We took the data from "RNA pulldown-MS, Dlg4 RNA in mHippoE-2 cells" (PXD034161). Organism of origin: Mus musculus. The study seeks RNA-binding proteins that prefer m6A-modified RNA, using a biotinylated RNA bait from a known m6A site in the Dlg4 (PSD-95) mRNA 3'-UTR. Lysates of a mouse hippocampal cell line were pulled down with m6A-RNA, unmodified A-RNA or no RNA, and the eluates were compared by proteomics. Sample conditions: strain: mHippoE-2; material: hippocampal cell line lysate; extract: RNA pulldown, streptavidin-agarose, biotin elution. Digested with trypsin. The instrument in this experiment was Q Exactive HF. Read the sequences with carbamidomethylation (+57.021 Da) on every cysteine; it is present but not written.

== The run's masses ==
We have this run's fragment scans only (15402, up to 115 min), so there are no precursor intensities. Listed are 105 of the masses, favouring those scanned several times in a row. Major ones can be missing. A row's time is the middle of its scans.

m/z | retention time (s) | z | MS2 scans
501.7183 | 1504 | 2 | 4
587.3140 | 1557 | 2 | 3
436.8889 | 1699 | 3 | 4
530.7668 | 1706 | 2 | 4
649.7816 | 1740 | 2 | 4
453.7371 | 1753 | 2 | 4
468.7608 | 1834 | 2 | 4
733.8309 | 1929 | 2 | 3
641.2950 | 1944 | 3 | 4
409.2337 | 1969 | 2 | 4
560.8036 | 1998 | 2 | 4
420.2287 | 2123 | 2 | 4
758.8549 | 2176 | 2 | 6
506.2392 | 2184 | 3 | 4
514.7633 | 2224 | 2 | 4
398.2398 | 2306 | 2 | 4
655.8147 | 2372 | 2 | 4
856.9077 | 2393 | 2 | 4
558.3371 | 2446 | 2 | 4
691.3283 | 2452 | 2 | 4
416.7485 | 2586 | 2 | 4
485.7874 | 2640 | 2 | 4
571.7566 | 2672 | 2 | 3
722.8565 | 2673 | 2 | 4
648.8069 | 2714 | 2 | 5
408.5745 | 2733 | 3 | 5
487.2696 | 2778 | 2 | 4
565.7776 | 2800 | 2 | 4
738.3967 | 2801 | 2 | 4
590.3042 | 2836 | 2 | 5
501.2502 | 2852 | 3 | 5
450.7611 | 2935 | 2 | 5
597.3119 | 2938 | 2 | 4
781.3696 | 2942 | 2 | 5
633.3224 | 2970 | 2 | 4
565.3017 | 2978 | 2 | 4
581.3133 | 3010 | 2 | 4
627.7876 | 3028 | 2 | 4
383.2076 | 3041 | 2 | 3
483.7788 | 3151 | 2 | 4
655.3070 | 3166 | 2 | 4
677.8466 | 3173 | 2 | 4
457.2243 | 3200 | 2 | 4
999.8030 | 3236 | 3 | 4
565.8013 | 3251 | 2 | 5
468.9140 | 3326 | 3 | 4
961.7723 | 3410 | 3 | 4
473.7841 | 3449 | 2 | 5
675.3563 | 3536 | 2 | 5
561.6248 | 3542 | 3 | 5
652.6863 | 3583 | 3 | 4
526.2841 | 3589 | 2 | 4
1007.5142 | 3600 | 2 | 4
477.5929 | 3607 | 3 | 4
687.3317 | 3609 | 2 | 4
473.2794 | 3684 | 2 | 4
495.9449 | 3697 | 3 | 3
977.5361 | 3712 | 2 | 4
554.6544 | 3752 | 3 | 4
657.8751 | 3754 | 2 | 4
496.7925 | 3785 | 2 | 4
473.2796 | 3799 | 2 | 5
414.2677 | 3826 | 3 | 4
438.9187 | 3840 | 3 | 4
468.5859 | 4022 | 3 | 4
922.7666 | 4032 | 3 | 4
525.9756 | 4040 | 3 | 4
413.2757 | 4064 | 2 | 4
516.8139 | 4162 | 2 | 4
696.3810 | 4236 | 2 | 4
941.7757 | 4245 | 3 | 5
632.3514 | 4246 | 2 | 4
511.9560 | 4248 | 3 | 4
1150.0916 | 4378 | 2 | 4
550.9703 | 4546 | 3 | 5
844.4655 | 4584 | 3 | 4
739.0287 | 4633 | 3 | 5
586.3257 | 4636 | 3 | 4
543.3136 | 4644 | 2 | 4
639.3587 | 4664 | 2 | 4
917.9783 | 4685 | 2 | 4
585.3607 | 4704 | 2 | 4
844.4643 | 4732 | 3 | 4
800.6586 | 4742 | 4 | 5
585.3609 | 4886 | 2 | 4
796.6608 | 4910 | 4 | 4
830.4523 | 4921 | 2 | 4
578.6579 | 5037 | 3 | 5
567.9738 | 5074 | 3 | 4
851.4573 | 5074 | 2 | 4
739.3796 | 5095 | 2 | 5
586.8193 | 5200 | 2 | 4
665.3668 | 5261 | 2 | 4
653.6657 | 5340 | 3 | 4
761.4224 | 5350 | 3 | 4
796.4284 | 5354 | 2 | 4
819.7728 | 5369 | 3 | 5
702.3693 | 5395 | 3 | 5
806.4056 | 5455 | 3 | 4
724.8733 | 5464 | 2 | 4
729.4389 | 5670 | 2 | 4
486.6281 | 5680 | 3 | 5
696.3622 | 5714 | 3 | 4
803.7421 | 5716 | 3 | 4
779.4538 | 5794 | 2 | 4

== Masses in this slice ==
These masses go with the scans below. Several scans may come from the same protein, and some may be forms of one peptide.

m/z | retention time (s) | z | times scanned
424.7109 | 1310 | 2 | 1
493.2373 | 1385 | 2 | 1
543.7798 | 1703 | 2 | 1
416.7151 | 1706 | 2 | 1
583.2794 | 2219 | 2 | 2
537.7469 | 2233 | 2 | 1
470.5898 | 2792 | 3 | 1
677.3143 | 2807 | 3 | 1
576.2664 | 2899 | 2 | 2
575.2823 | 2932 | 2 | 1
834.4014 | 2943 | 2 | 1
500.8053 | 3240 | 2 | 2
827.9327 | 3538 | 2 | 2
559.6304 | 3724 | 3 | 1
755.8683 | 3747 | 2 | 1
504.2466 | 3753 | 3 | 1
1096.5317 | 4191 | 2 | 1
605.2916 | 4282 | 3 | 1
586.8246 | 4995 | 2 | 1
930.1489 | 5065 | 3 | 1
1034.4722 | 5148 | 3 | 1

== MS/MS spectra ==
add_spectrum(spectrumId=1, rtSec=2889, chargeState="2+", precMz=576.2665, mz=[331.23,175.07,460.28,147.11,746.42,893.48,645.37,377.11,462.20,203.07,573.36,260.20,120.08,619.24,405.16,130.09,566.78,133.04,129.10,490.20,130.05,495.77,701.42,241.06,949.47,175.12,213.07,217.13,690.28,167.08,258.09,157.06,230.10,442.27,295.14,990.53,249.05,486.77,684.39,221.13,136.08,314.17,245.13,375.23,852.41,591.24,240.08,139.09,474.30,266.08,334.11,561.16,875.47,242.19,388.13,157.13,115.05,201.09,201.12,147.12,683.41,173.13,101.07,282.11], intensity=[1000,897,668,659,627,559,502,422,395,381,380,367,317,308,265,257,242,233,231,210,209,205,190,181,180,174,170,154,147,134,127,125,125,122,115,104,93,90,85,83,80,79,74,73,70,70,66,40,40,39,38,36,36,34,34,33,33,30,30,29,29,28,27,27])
Call: unassigned

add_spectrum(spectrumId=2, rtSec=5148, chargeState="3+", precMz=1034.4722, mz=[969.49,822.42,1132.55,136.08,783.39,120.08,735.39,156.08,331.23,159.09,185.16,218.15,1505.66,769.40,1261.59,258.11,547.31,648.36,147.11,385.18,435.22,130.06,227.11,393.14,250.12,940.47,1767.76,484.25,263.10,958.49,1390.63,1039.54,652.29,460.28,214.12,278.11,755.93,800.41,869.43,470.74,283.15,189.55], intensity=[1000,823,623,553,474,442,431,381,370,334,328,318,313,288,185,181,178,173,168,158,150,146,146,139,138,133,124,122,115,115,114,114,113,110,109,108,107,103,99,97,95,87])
Call: QETLTNISAVNYDFDEEYFSSTSELAK
Match confidence: 0.99
Competing matches: -
From: Death-associated protein kinase 3 (Dapk3, O54784)
What each peak is:
imm. F 120.08
imm. Y 136.08
y1 147.11
internal VN 214.12
y2 218.15
internal NY-CO 250.12
b2 258.11
internal DF 263.10
internal NY 278.11
y3 331.23
internal NYD 393.14
y4 460.28
y5 547.31
y6 648.36
y7 735.39
b7-NH3 783.39
b7 800.41
y8 822.42
b8-H2O 869.43
b9-H2O 940.47
b9 958.49
y9 969.49
b10-H2O 1039.54
y10 1132.55
y11 1261.59
y12 1390.63
y13 1505.66
y15 1767.76

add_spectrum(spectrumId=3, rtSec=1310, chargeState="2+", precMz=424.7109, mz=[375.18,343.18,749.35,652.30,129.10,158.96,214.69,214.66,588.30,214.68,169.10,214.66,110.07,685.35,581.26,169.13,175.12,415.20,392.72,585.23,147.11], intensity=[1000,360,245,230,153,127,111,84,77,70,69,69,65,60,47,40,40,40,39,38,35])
Call: VPAM[+15.9949]ESAK
Match confidence: 0.98
Competing matches: -
From: Cytospin-A (Specc1l, Q2KN98)
What each peak is:
y1-H2O 129.10
y1 147.11
internal PA 169.10
a2 169.13
y7-CH4SO++ 343.18
y7++ 375.18
y5 581.26
y6-CH4SO 588.30
y6 652.30
y7-CH4SO 685.35
y7 749.35

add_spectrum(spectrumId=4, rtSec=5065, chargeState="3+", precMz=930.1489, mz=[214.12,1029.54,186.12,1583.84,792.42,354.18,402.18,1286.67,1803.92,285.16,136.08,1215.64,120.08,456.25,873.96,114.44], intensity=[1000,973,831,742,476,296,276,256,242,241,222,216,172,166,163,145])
Call: not identified

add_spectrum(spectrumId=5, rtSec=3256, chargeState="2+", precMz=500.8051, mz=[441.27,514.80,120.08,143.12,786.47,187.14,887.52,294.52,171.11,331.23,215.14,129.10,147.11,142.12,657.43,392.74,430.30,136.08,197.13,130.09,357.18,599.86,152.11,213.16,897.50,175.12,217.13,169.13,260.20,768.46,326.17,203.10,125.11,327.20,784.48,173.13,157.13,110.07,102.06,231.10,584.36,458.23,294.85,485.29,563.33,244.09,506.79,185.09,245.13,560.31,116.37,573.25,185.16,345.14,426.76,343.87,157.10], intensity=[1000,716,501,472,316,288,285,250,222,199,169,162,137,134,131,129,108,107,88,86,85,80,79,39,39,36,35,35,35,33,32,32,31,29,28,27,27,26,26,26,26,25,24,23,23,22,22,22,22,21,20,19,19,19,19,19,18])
Call: LTENLVALK
Match confidence: 0.99
Competing matches: -
From: Cyclin-dependent kinase 17 (Cdk17, Q8K0D0) (or a close relative)
What each peak is:
imm. E 102.06
y1-H2O 129.10
y1-NH3 130.09
y1 147.11
a2 187.14
b2-H2O 197.13
b2 215.14
y2 260.20
b3-H2O 326.17
internal NLV 327.20
y3 331.23
internal TEN 345.14
internal ENL 357.18
y4 430.30
b4 458.23
y6 657.43
y7-H2O 768.46
y7 786.47
y8 887.52

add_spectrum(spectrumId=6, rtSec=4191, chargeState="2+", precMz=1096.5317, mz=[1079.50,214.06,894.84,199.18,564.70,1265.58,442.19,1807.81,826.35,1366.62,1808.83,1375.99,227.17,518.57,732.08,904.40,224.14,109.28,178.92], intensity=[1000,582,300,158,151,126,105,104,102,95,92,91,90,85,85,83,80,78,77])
Call: LLGTPSQETWPGVSSNDEFK
Match confidence: 0.90
Competing matches: -
From: Cyclin-dependent kinase 17 (Cdk17, Q8K0D0)
What each peak is:
a2 199.18
b2 227.17
internal PSQE 442.19
y7 826.35
y16++ 904.40
y10 1079.50
y11 1265.58
y12 1366.62
y16 1807.81

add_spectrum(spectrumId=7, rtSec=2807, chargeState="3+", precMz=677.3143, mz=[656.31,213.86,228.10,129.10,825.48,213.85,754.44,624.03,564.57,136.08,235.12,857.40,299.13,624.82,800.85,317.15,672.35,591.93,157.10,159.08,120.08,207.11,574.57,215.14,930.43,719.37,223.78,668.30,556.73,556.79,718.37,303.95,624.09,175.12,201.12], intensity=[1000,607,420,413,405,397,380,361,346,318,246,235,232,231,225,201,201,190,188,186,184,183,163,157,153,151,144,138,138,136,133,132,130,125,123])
Call: ASSAISSDPHFEEPGPM[+15.9949]VR
Match confidence: 0.90
Competing matches: -
From: Protein PRRC2A (Prrc2a, Q7TSC1)
What each peak is:
imm. F 120.08
b2 159.08
y1 175.12
b3-H2O 228.10
b4-H2O 299.13
b4 317.15
y11++ 656.31
y6 672.35
y14++ 800.85
y15++ 857.40
y8 930.43

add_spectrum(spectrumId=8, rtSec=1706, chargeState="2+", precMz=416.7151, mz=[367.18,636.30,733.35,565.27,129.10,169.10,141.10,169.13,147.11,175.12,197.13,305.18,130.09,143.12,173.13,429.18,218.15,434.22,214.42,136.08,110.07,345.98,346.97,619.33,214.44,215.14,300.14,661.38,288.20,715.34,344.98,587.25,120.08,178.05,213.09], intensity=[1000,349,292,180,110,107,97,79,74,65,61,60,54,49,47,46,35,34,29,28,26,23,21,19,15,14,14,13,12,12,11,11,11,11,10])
Relative to scan 3, the neutral mass is about 15.99 Da lighter. Shared peaks include that scan's y1. Moved by the same mass, divided by the ion's charge: that scan's y5 to 565.27, y6 to 636.30, y7 to 733.35, y7++ to 367.18.
Call: VPAMESAK
Match confidence: 0.99
Competing matches: -
From: Cytospin-A (Specc1l, Q2KN98)
What each peak is:
y1-H2O 129.10
y1-NH3 130.09
internal PA-CO 141.10
y1 147.11
internal PA 169.10
a2 169.13
b2 197.13
y2 218.15
internal PAM 300.14
y3 305.18
y7++ 367.18
internal PAME 429.18
y4 434.22
y5 565.27
internal PAMESA 587.25
y6 636.30
y7-H2O 715.34
y7 733.35

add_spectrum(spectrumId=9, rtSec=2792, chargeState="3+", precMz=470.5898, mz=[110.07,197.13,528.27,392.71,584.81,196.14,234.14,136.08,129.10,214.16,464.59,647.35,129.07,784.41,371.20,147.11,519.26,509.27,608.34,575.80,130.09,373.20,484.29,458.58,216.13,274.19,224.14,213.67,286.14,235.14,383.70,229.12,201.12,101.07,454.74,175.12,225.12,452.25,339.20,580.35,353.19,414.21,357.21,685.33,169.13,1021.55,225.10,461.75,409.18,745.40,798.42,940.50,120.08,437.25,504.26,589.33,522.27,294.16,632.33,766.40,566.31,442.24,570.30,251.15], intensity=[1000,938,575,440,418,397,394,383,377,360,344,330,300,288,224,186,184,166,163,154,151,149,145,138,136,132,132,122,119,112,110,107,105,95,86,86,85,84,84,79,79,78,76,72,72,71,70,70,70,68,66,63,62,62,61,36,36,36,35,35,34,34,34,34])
Call: QILDGVHYLHSK
Match confidence: 0.99
Competing matches: -
From: Death-associated protein kinase 3 (Dapk3, O54784)
What each peak is:
a1 101.07
imm. H 110.07
y1-H2O 129.10
y1-NH3 130.09
imm. Y 136.08
y1 147.11
internal LD-CO 201.12
a2 214.16
y2-H2O 216.13
b2-H2O 224.14
internal HS 225.10
b2-NH3 225.12
internal LD 229.12
y2 234.14
internal LH 251.15
internal LDG 286.14
internal GVH 294.16
y3-H2O 353.19
y3 371.20
b7-H2O++ 373.20
y6-H2O++ 383.70
y6++ 392.71
internal DGVH 409.18
internal HYL 414.21
y7++ 442.24
b4-H2O 452.25
b8-H2O++ 454.74
y8-H2O++ 461.75
precursor-H2O+++ 464.59
y4 484.29
b5-H2O 509.27
y9-H2O++ 519.26
y9++ 528.27
y10-H2O++ 575.80
y10++ 584.81
b6-H2O 608.34
b11++ 632.33
y5 647.35
b7-H2O 745.40
y6-H2O 766.40
y6 784.41
y8 940.50
b9-H2O 1021.55

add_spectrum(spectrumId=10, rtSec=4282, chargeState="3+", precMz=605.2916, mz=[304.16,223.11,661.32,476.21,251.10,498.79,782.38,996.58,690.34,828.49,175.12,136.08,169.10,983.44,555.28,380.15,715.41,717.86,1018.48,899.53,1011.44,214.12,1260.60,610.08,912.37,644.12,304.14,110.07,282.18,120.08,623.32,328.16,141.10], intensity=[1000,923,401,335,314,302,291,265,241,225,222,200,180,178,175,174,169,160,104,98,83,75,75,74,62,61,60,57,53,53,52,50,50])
Call: unassigned

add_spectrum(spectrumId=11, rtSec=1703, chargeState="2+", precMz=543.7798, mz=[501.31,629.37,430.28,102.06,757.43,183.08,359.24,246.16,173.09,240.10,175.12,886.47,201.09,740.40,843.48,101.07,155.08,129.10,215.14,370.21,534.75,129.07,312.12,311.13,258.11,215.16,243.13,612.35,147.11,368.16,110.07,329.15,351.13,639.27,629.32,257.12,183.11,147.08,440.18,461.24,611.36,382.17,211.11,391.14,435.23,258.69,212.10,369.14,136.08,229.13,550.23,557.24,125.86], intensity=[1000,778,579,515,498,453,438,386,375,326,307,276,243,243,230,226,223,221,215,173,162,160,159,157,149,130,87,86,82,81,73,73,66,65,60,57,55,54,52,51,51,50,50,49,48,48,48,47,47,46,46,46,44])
Call: EAEQQAALAR
Match confidence: 0.99
Competing matches: -
From: Smoothelin (Smtn, Q921U8)
What each peak is:
imm. Q 101.07
a1 102.06
a2 173.09
y1 175.12
b2-H2O 183.08
b2 201.09
y2-NH3 229.13
internal EQ-H2O 240.10
y2 246.16
internal QQ 257.12
internal EQ 258.11
internal AEQ-H2O 311.13
b3-H2O 312.12
internal AEQ 329.15
y3 359.24
y4 430.28
y8-NH3++ 435.23
b4-H2O 440.18
y5 501.31
y6-NH3 612.35
y6 629.37
b6-H2O 639.27
y7-NH3 740.40
y7 757.43
y8 886.47

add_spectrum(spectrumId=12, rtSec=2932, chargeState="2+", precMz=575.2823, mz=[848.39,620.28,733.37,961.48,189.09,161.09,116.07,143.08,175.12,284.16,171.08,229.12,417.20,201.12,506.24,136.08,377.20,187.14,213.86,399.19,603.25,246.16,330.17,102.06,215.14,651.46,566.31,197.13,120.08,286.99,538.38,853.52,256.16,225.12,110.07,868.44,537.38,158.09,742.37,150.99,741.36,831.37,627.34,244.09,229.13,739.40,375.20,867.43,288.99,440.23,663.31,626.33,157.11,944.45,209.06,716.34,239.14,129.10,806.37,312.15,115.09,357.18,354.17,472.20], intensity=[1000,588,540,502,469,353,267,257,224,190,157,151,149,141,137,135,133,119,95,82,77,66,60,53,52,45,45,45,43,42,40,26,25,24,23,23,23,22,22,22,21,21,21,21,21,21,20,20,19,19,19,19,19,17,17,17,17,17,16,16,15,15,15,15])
Call: STLDINEMAR
Match confidence: 0.99
Competing matches: -
From: Cytospin-A (Specc1l, Q2KN98)
What each peak is:
imm. E 102.06
y1-H2O 157.11
y1-NH3 158.09
a2 161.09
b2-H2O 171.08
y1 175.12
internal TL-CO 187.14
b2 189.09
internal TL-H2O 197.13
internal LD-CO 201.12
internal TL 215.14
internal LD 229.12
y2-NH3 229.13
internal NE 244.09
y2 246.16
b3-H2O 284.16
internal TLD-H2O 312.15
internal TLD 330.17
internal INE 357.18
y3 377.20
b4-H2O 399.19
b4 417.20
internal DINE 472.20
y4 506.24
y5-NH3 603.25
y5 620.28
y6-NH3 716.34
y6 733.37
y7-NH3 831.37
y7 848.39
y8-NH3 944.45
y8 961.48

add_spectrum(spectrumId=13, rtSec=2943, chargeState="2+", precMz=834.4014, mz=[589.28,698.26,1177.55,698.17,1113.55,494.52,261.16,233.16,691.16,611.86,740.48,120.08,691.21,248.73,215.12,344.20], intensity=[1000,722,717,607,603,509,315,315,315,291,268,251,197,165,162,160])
Call: FITEPEGATEM[+15.9949]GTLR
Match confidence: 0.60
Competing matches: -
From: Cingulin (Cgn, P59242), if the peptide is right
What each peak is:
imm. F 120.08
a2 233.16
b2 261.16
b3-H2O 344.20
y11++ 589.28
y11-CH4SO 1113.55
y11 1177.55

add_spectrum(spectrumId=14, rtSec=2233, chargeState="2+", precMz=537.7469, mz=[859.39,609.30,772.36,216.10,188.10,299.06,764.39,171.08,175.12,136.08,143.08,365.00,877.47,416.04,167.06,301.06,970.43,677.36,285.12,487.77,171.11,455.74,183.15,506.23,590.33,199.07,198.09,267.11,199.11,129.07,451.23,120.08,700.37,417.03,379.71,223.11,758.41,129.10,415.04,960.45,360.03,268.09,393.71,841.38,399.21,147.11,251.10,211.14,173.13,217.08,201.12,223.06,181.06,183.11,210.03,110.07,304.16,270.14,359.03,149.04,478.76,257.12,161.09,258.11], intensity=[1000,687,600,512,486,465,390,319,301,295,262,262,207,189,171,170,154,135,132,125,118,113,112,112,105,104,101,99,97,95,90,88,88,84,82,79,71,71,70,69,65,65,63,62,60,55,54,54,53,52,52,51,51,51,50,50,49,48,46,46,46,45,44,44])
Call: NTSYASFER
Match confidence: 0.99
Competing matches: -
From: Death-associated protein kinase 3 (Dapk3, O54784)
What each peak is:
imm. F 120.08
imm. Y 136.08
y1 175.12
a2 188.10
b2-H2O 198.09
b2-NH3 199.07
b2 216.10
internal SY-CO 223.11
internal SY 251.10
b3-H2O 285.12
y2 304.16
y3 451.23
y5 609.30
y6 772.36
y7-H2O 841.38
y7 859.39
y8 960.45
Another precursor seems to contribute: TPLSSSLSQR, 2+, precursor 538.29. Ions: b2 199.11, y5 590.33, y6 677.36, y7 764.39, y8 877.47

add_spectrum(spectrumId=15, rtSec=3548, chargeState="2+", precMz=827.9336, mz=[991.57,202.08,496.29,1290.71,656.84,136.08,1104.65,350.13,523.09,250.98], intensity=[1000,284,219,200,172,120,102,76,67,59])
Call: SNYGELPVQEHLLR
Match confidence: 0.90
Competing matches: -
From: Cytospin-A (Specc1l, Q2KN98)
What each peak is:
imm. Y 136.08
b2 202.08
internal YGE 350.13
y8++ 496.29
y8 991.57
y9 1104.65
y11 1290.71

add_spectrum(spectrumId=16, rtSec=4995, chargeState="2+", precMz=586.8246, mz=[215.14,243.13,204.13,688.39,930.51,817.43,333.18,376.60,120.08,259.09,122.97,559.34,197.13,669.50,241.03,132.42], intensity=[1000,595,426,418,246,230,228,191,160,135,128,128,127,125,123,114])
Call: ELLEELLEGK
Match confidence: 0.99
Competing matches: -
From: Cingulin (Cgn, P59242)
What each peak is:
y2 204.13
a2 215.14
b2 243.13
internal EE 259.09
y3 333.18
y5 559.34
y6 688.39
y7 817.43
y8 930.51

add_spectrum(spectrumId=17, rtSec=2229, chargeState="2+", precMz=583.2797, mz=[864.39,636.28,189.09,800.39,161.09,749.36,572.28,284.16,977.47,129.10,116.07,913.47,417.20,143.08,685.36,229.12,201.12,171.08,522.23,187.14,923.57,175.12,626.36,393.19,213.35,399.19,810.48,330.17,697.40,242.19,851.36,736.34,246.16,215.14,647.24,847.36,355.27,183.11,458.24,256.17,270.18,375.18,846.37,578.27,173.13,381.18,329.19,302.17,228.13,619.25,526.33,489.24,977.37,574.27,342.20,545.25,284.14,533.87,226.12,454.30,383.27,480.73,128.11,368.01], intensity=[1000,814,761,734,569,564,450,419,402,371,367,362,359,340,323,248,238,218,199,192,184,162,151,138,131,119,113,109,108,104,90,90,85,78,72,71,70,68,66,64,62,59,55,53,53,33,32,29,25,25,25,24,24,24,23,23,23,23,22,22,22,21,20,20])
Against scan 12, the neutral mass is about 15.99 Da heavier. Shared peaks include scan 12's b2, b4, y1 and y2. Shifted by that mass: scan 12's y3 to 393.19, y4 to 522.23, y5 to 636.28, y6 to 749.36, y7 to 864.39.
Call: STLDINEM[+15.9949]AR
Match confidence: 0.99
Competing matches: -
From: Cytospin-A (Specc1l, Q2KN98)
What each peak is:
a2 161.09
b2-H2O 171.08
y1 175.12
internal TL-CO 187.14
b2 189.09
internal LD-CO 201.12
internal TL 215.14
internal IN 228.13
internal LD 229.12
y2 246.16
b3-H2O 284.16
b3 302.17
y3-CH4SO 329.19
internal TLD 330.17
internal LDI 342.20
y6++ 375.18
y3 393.19
b4-H2O 399.19
b4 417.20
y4-CH4SO 458.24
y8-NH3++ 480.73
y8++ 489.24
y4 522.23
y5-CH4SO 572.28
precursor-H2O++ 574.27
y5-NH3 619.25
y5 636.28
y6-CH4SO 685.36
y6 749.36
y7-CH4SO 800.39
y7-H2O 846.37
y7-NH3 847.36
y7 864.39
y8-CH4SO 913.47
y8 977.47

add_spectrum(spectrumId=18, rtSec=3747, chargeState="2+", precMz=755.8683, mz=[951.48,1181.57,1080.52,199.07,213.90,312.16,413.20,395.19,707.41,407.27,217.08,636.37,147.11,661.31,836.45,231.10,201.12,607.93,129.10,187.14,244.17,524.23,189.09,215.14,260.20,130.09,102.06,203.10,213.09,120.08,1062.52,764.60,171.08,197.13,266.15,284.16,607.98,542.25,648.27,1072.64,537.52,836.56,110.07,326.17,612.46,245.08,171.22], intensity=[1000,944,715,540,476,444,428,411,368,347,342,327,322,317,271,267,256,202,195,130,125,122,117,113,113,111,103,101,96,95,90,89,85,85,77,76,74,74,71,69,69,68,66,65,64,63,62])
Call: ESLTEDEATQFLK
Match confidence: 0.99
Competing matches: -
From: Death-associated protein kinase 3 (Dapk3, O54784)
What each peak is:
a1 102.06
imm. F 120.08
y1-H2O 129.10
y1-NH3 130.09
y1 147.11
internal LT-CO 187.14
a2 189.09
internal LT-H2O 197.13
b2-H2O 199.07
internal SL 201.12
internal TE-CO 203.10
internal TE-H2O 213.09
internal LT 215.14
b2 217.08
internal TE 231.10
internal ED 245.08
y2 260.20
b3-H2O 312.16
y3 407.27
b4-H2O 413.20
b5-H2O 542.25
y5 636.37
y6 707.41
y7 836.45
y8 951.48
y9-H2O 1062.52
y9 1080.52
y10 1181.57

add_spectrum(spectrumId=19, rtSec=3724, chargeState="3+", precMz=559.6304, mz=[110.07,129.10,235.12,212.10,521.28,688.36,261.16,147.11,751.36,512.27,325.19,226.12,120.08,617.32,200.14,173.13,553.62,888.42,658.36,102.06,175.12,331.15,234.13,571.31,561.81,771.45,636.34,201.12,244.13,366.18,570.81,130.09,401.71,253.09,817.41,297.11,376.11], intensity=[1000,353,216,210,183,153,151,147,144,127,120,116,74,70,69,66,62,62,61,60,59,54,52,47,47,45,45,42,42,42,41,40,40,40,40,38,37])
Call: HPNIITLHDVFENK
Match confidence: 0.99
Competing matches: -
From: Death-associated protein kinase 3 (Dapk3, O54784)
What each peak is:
imm. E 102.06
imm. H 110.07
imm. F 120.08
y1-H2O 129.10
y1-NH3 130.09
y1 147.11
internal PN 212.10
b2 235.12
y2-NH3 244.13
internal HD 253.09
y2 261.16
internal PNI 325.19
b3-H2O 331.15
internal LHD 366.18
b9-H2O++ 512.27
b9++ 521.28
precursor-H2O+++ 553.62
b10-H2O++ 561.81
b10++ 570.81
y5 636.34
b6-H2O 658.36
y6 751.36
b7-H2O 771.45
y7 888.42

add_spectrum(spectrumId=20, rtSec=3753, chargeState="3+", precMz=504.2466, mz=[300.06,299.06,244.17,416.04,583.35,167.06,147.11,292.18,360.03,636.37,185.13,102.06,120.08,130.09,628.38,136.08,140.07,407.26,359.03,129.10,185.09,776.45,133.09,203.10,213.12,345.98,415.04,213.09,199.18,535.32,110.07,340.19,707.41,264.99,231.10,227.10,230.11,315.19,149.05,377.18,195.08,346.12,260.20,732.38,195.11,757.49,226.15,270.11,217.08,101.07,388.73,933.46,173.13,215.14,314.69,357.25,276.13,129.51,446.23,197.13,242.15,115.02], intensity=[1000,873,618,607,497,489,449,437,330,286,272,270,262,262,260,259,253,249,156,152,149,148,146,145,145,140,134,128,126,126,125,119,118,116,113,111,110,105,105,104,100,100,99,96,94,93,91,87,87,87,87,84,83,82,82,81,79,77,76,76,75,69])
Same neutral mass as scan 18, at another charge and at about the same time. The peaks in common include scan 18's b2, y1, y2, y3, y5 and y6.
Call: ESLTEDEATQFLK
Match confidence: 0.99
Competing matches: -
From: Death-associated protein kinase 3 (Dapk3, O54784)
What each peak is:
imm. Q 101.07
a1 102.06
imm. F 120.08
y1-H2O 129.10
y1-NH3 130.09
y1 147.11
b2 217.08
y2 260.20
y3 407.26
y4 535.32
y5 636.37
y6 707.41
y8-H2O 933.46

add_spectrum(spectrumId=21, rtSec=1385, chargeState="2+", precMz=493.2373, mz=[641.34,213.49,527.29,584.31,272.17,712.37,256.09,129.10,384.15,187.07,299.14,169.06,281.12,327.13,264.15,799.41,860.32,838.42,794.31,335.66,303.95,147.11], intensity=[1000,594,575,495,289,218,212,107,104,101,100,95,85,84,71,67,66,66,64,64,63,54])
Call: EGSAGGPGTPR
Match confidence: 0.99
Competing matches: -
From: Smoothelin (Smtn, Q921U8)
What each peak is:
b2-H2O 169.06
b2 187.07
b3-H2O 256.09
y5++ 264.15
y2 272.17
b4-H2O 327.13
b5-H2O 384.15
y5 527.29
y6 584.31
y7 641.34
y8 712.37
y9 799.41
y10-H2O 838.42

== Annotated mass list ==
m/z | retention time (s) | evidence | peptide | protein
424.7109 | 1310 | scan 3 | VPAM[+15.9949]ESAK | Specc1l
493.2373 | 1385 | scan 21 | EGSAGGPGTPR | Smtn
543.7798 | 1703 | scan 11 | EAEQQAALAR | Smtn
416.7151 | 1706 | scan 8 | VPAMESAK | Specc1l
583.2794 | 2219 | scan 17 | STLDINEM[+15.9949]AR | Specc1l
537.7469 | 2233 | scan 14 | NTSYASFER | Dapk3
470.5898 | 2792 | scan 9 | QILDGVHYLHSK | Dapk3
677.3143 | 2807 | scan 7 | ASSAISSDPHFEEPGPM[+15.9949]VR | Prrc2a
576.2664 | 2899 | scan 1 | not assigned | -
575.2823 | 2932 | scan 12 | STLDINEMAR | Specc1l
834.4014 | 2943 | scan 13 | FITEPEGATEM[+15.9949]GTLR (uncertain) | Cgn, if the peptide is right
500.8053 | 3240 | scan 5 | LTENLVALK | Cdk17 (or a close relative)
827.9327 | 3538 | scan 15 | SNYGELPVQEHLLR | Specc1l
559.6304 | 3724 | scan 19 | HPNIITLHDVFENK | Dapk3
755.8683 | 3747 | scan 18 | ESLTEDEATQFLK | Dapk3
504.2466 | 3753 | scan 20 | ESLTEDEATQFLK | Dapk3
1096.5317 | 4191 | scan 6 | LLGTPSQETWPGVSSNDEFK | Cdk17
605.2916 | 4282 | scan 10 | not assigned | -
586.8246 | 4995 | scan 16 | ELLEELLEGK | Cgn
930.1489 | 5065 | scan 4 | not assigned | -
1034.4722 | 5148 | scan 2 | QETLTNISAVNYDFDEEYFSSTSELAK | Dapk3

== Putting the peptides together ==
- Scans 2, 9, 14, 18, 19 and 20: 5 peptides of Death-associated protein kinase 3 (Dapk3, O54784). These scans cover residues 73-86, 109-133, 223-249 and 311-319 of its 448 residues.
- Scans 3, 8, 12, 15 and 17: 3 peptides of Cytospin-A (Specc1l, Q2KN98). These scans cover residues 907-920, 933-940 and 1087-1096 of its 1118 residues.
- Scans 5 and 6: 2 peptides of Cyclin-dependent kinase 17 (Cdk17, Q8K0D0). These scans cover residues 213-221 and 404-423 of its 523 residues. 1 of the peptides could also come from a close relative.
- Scans 11 and 21: 2 peptides of Smoothelin (Smtn, Q921U8). These scans cover residues 72-81 and 780-790 of its 923 residues.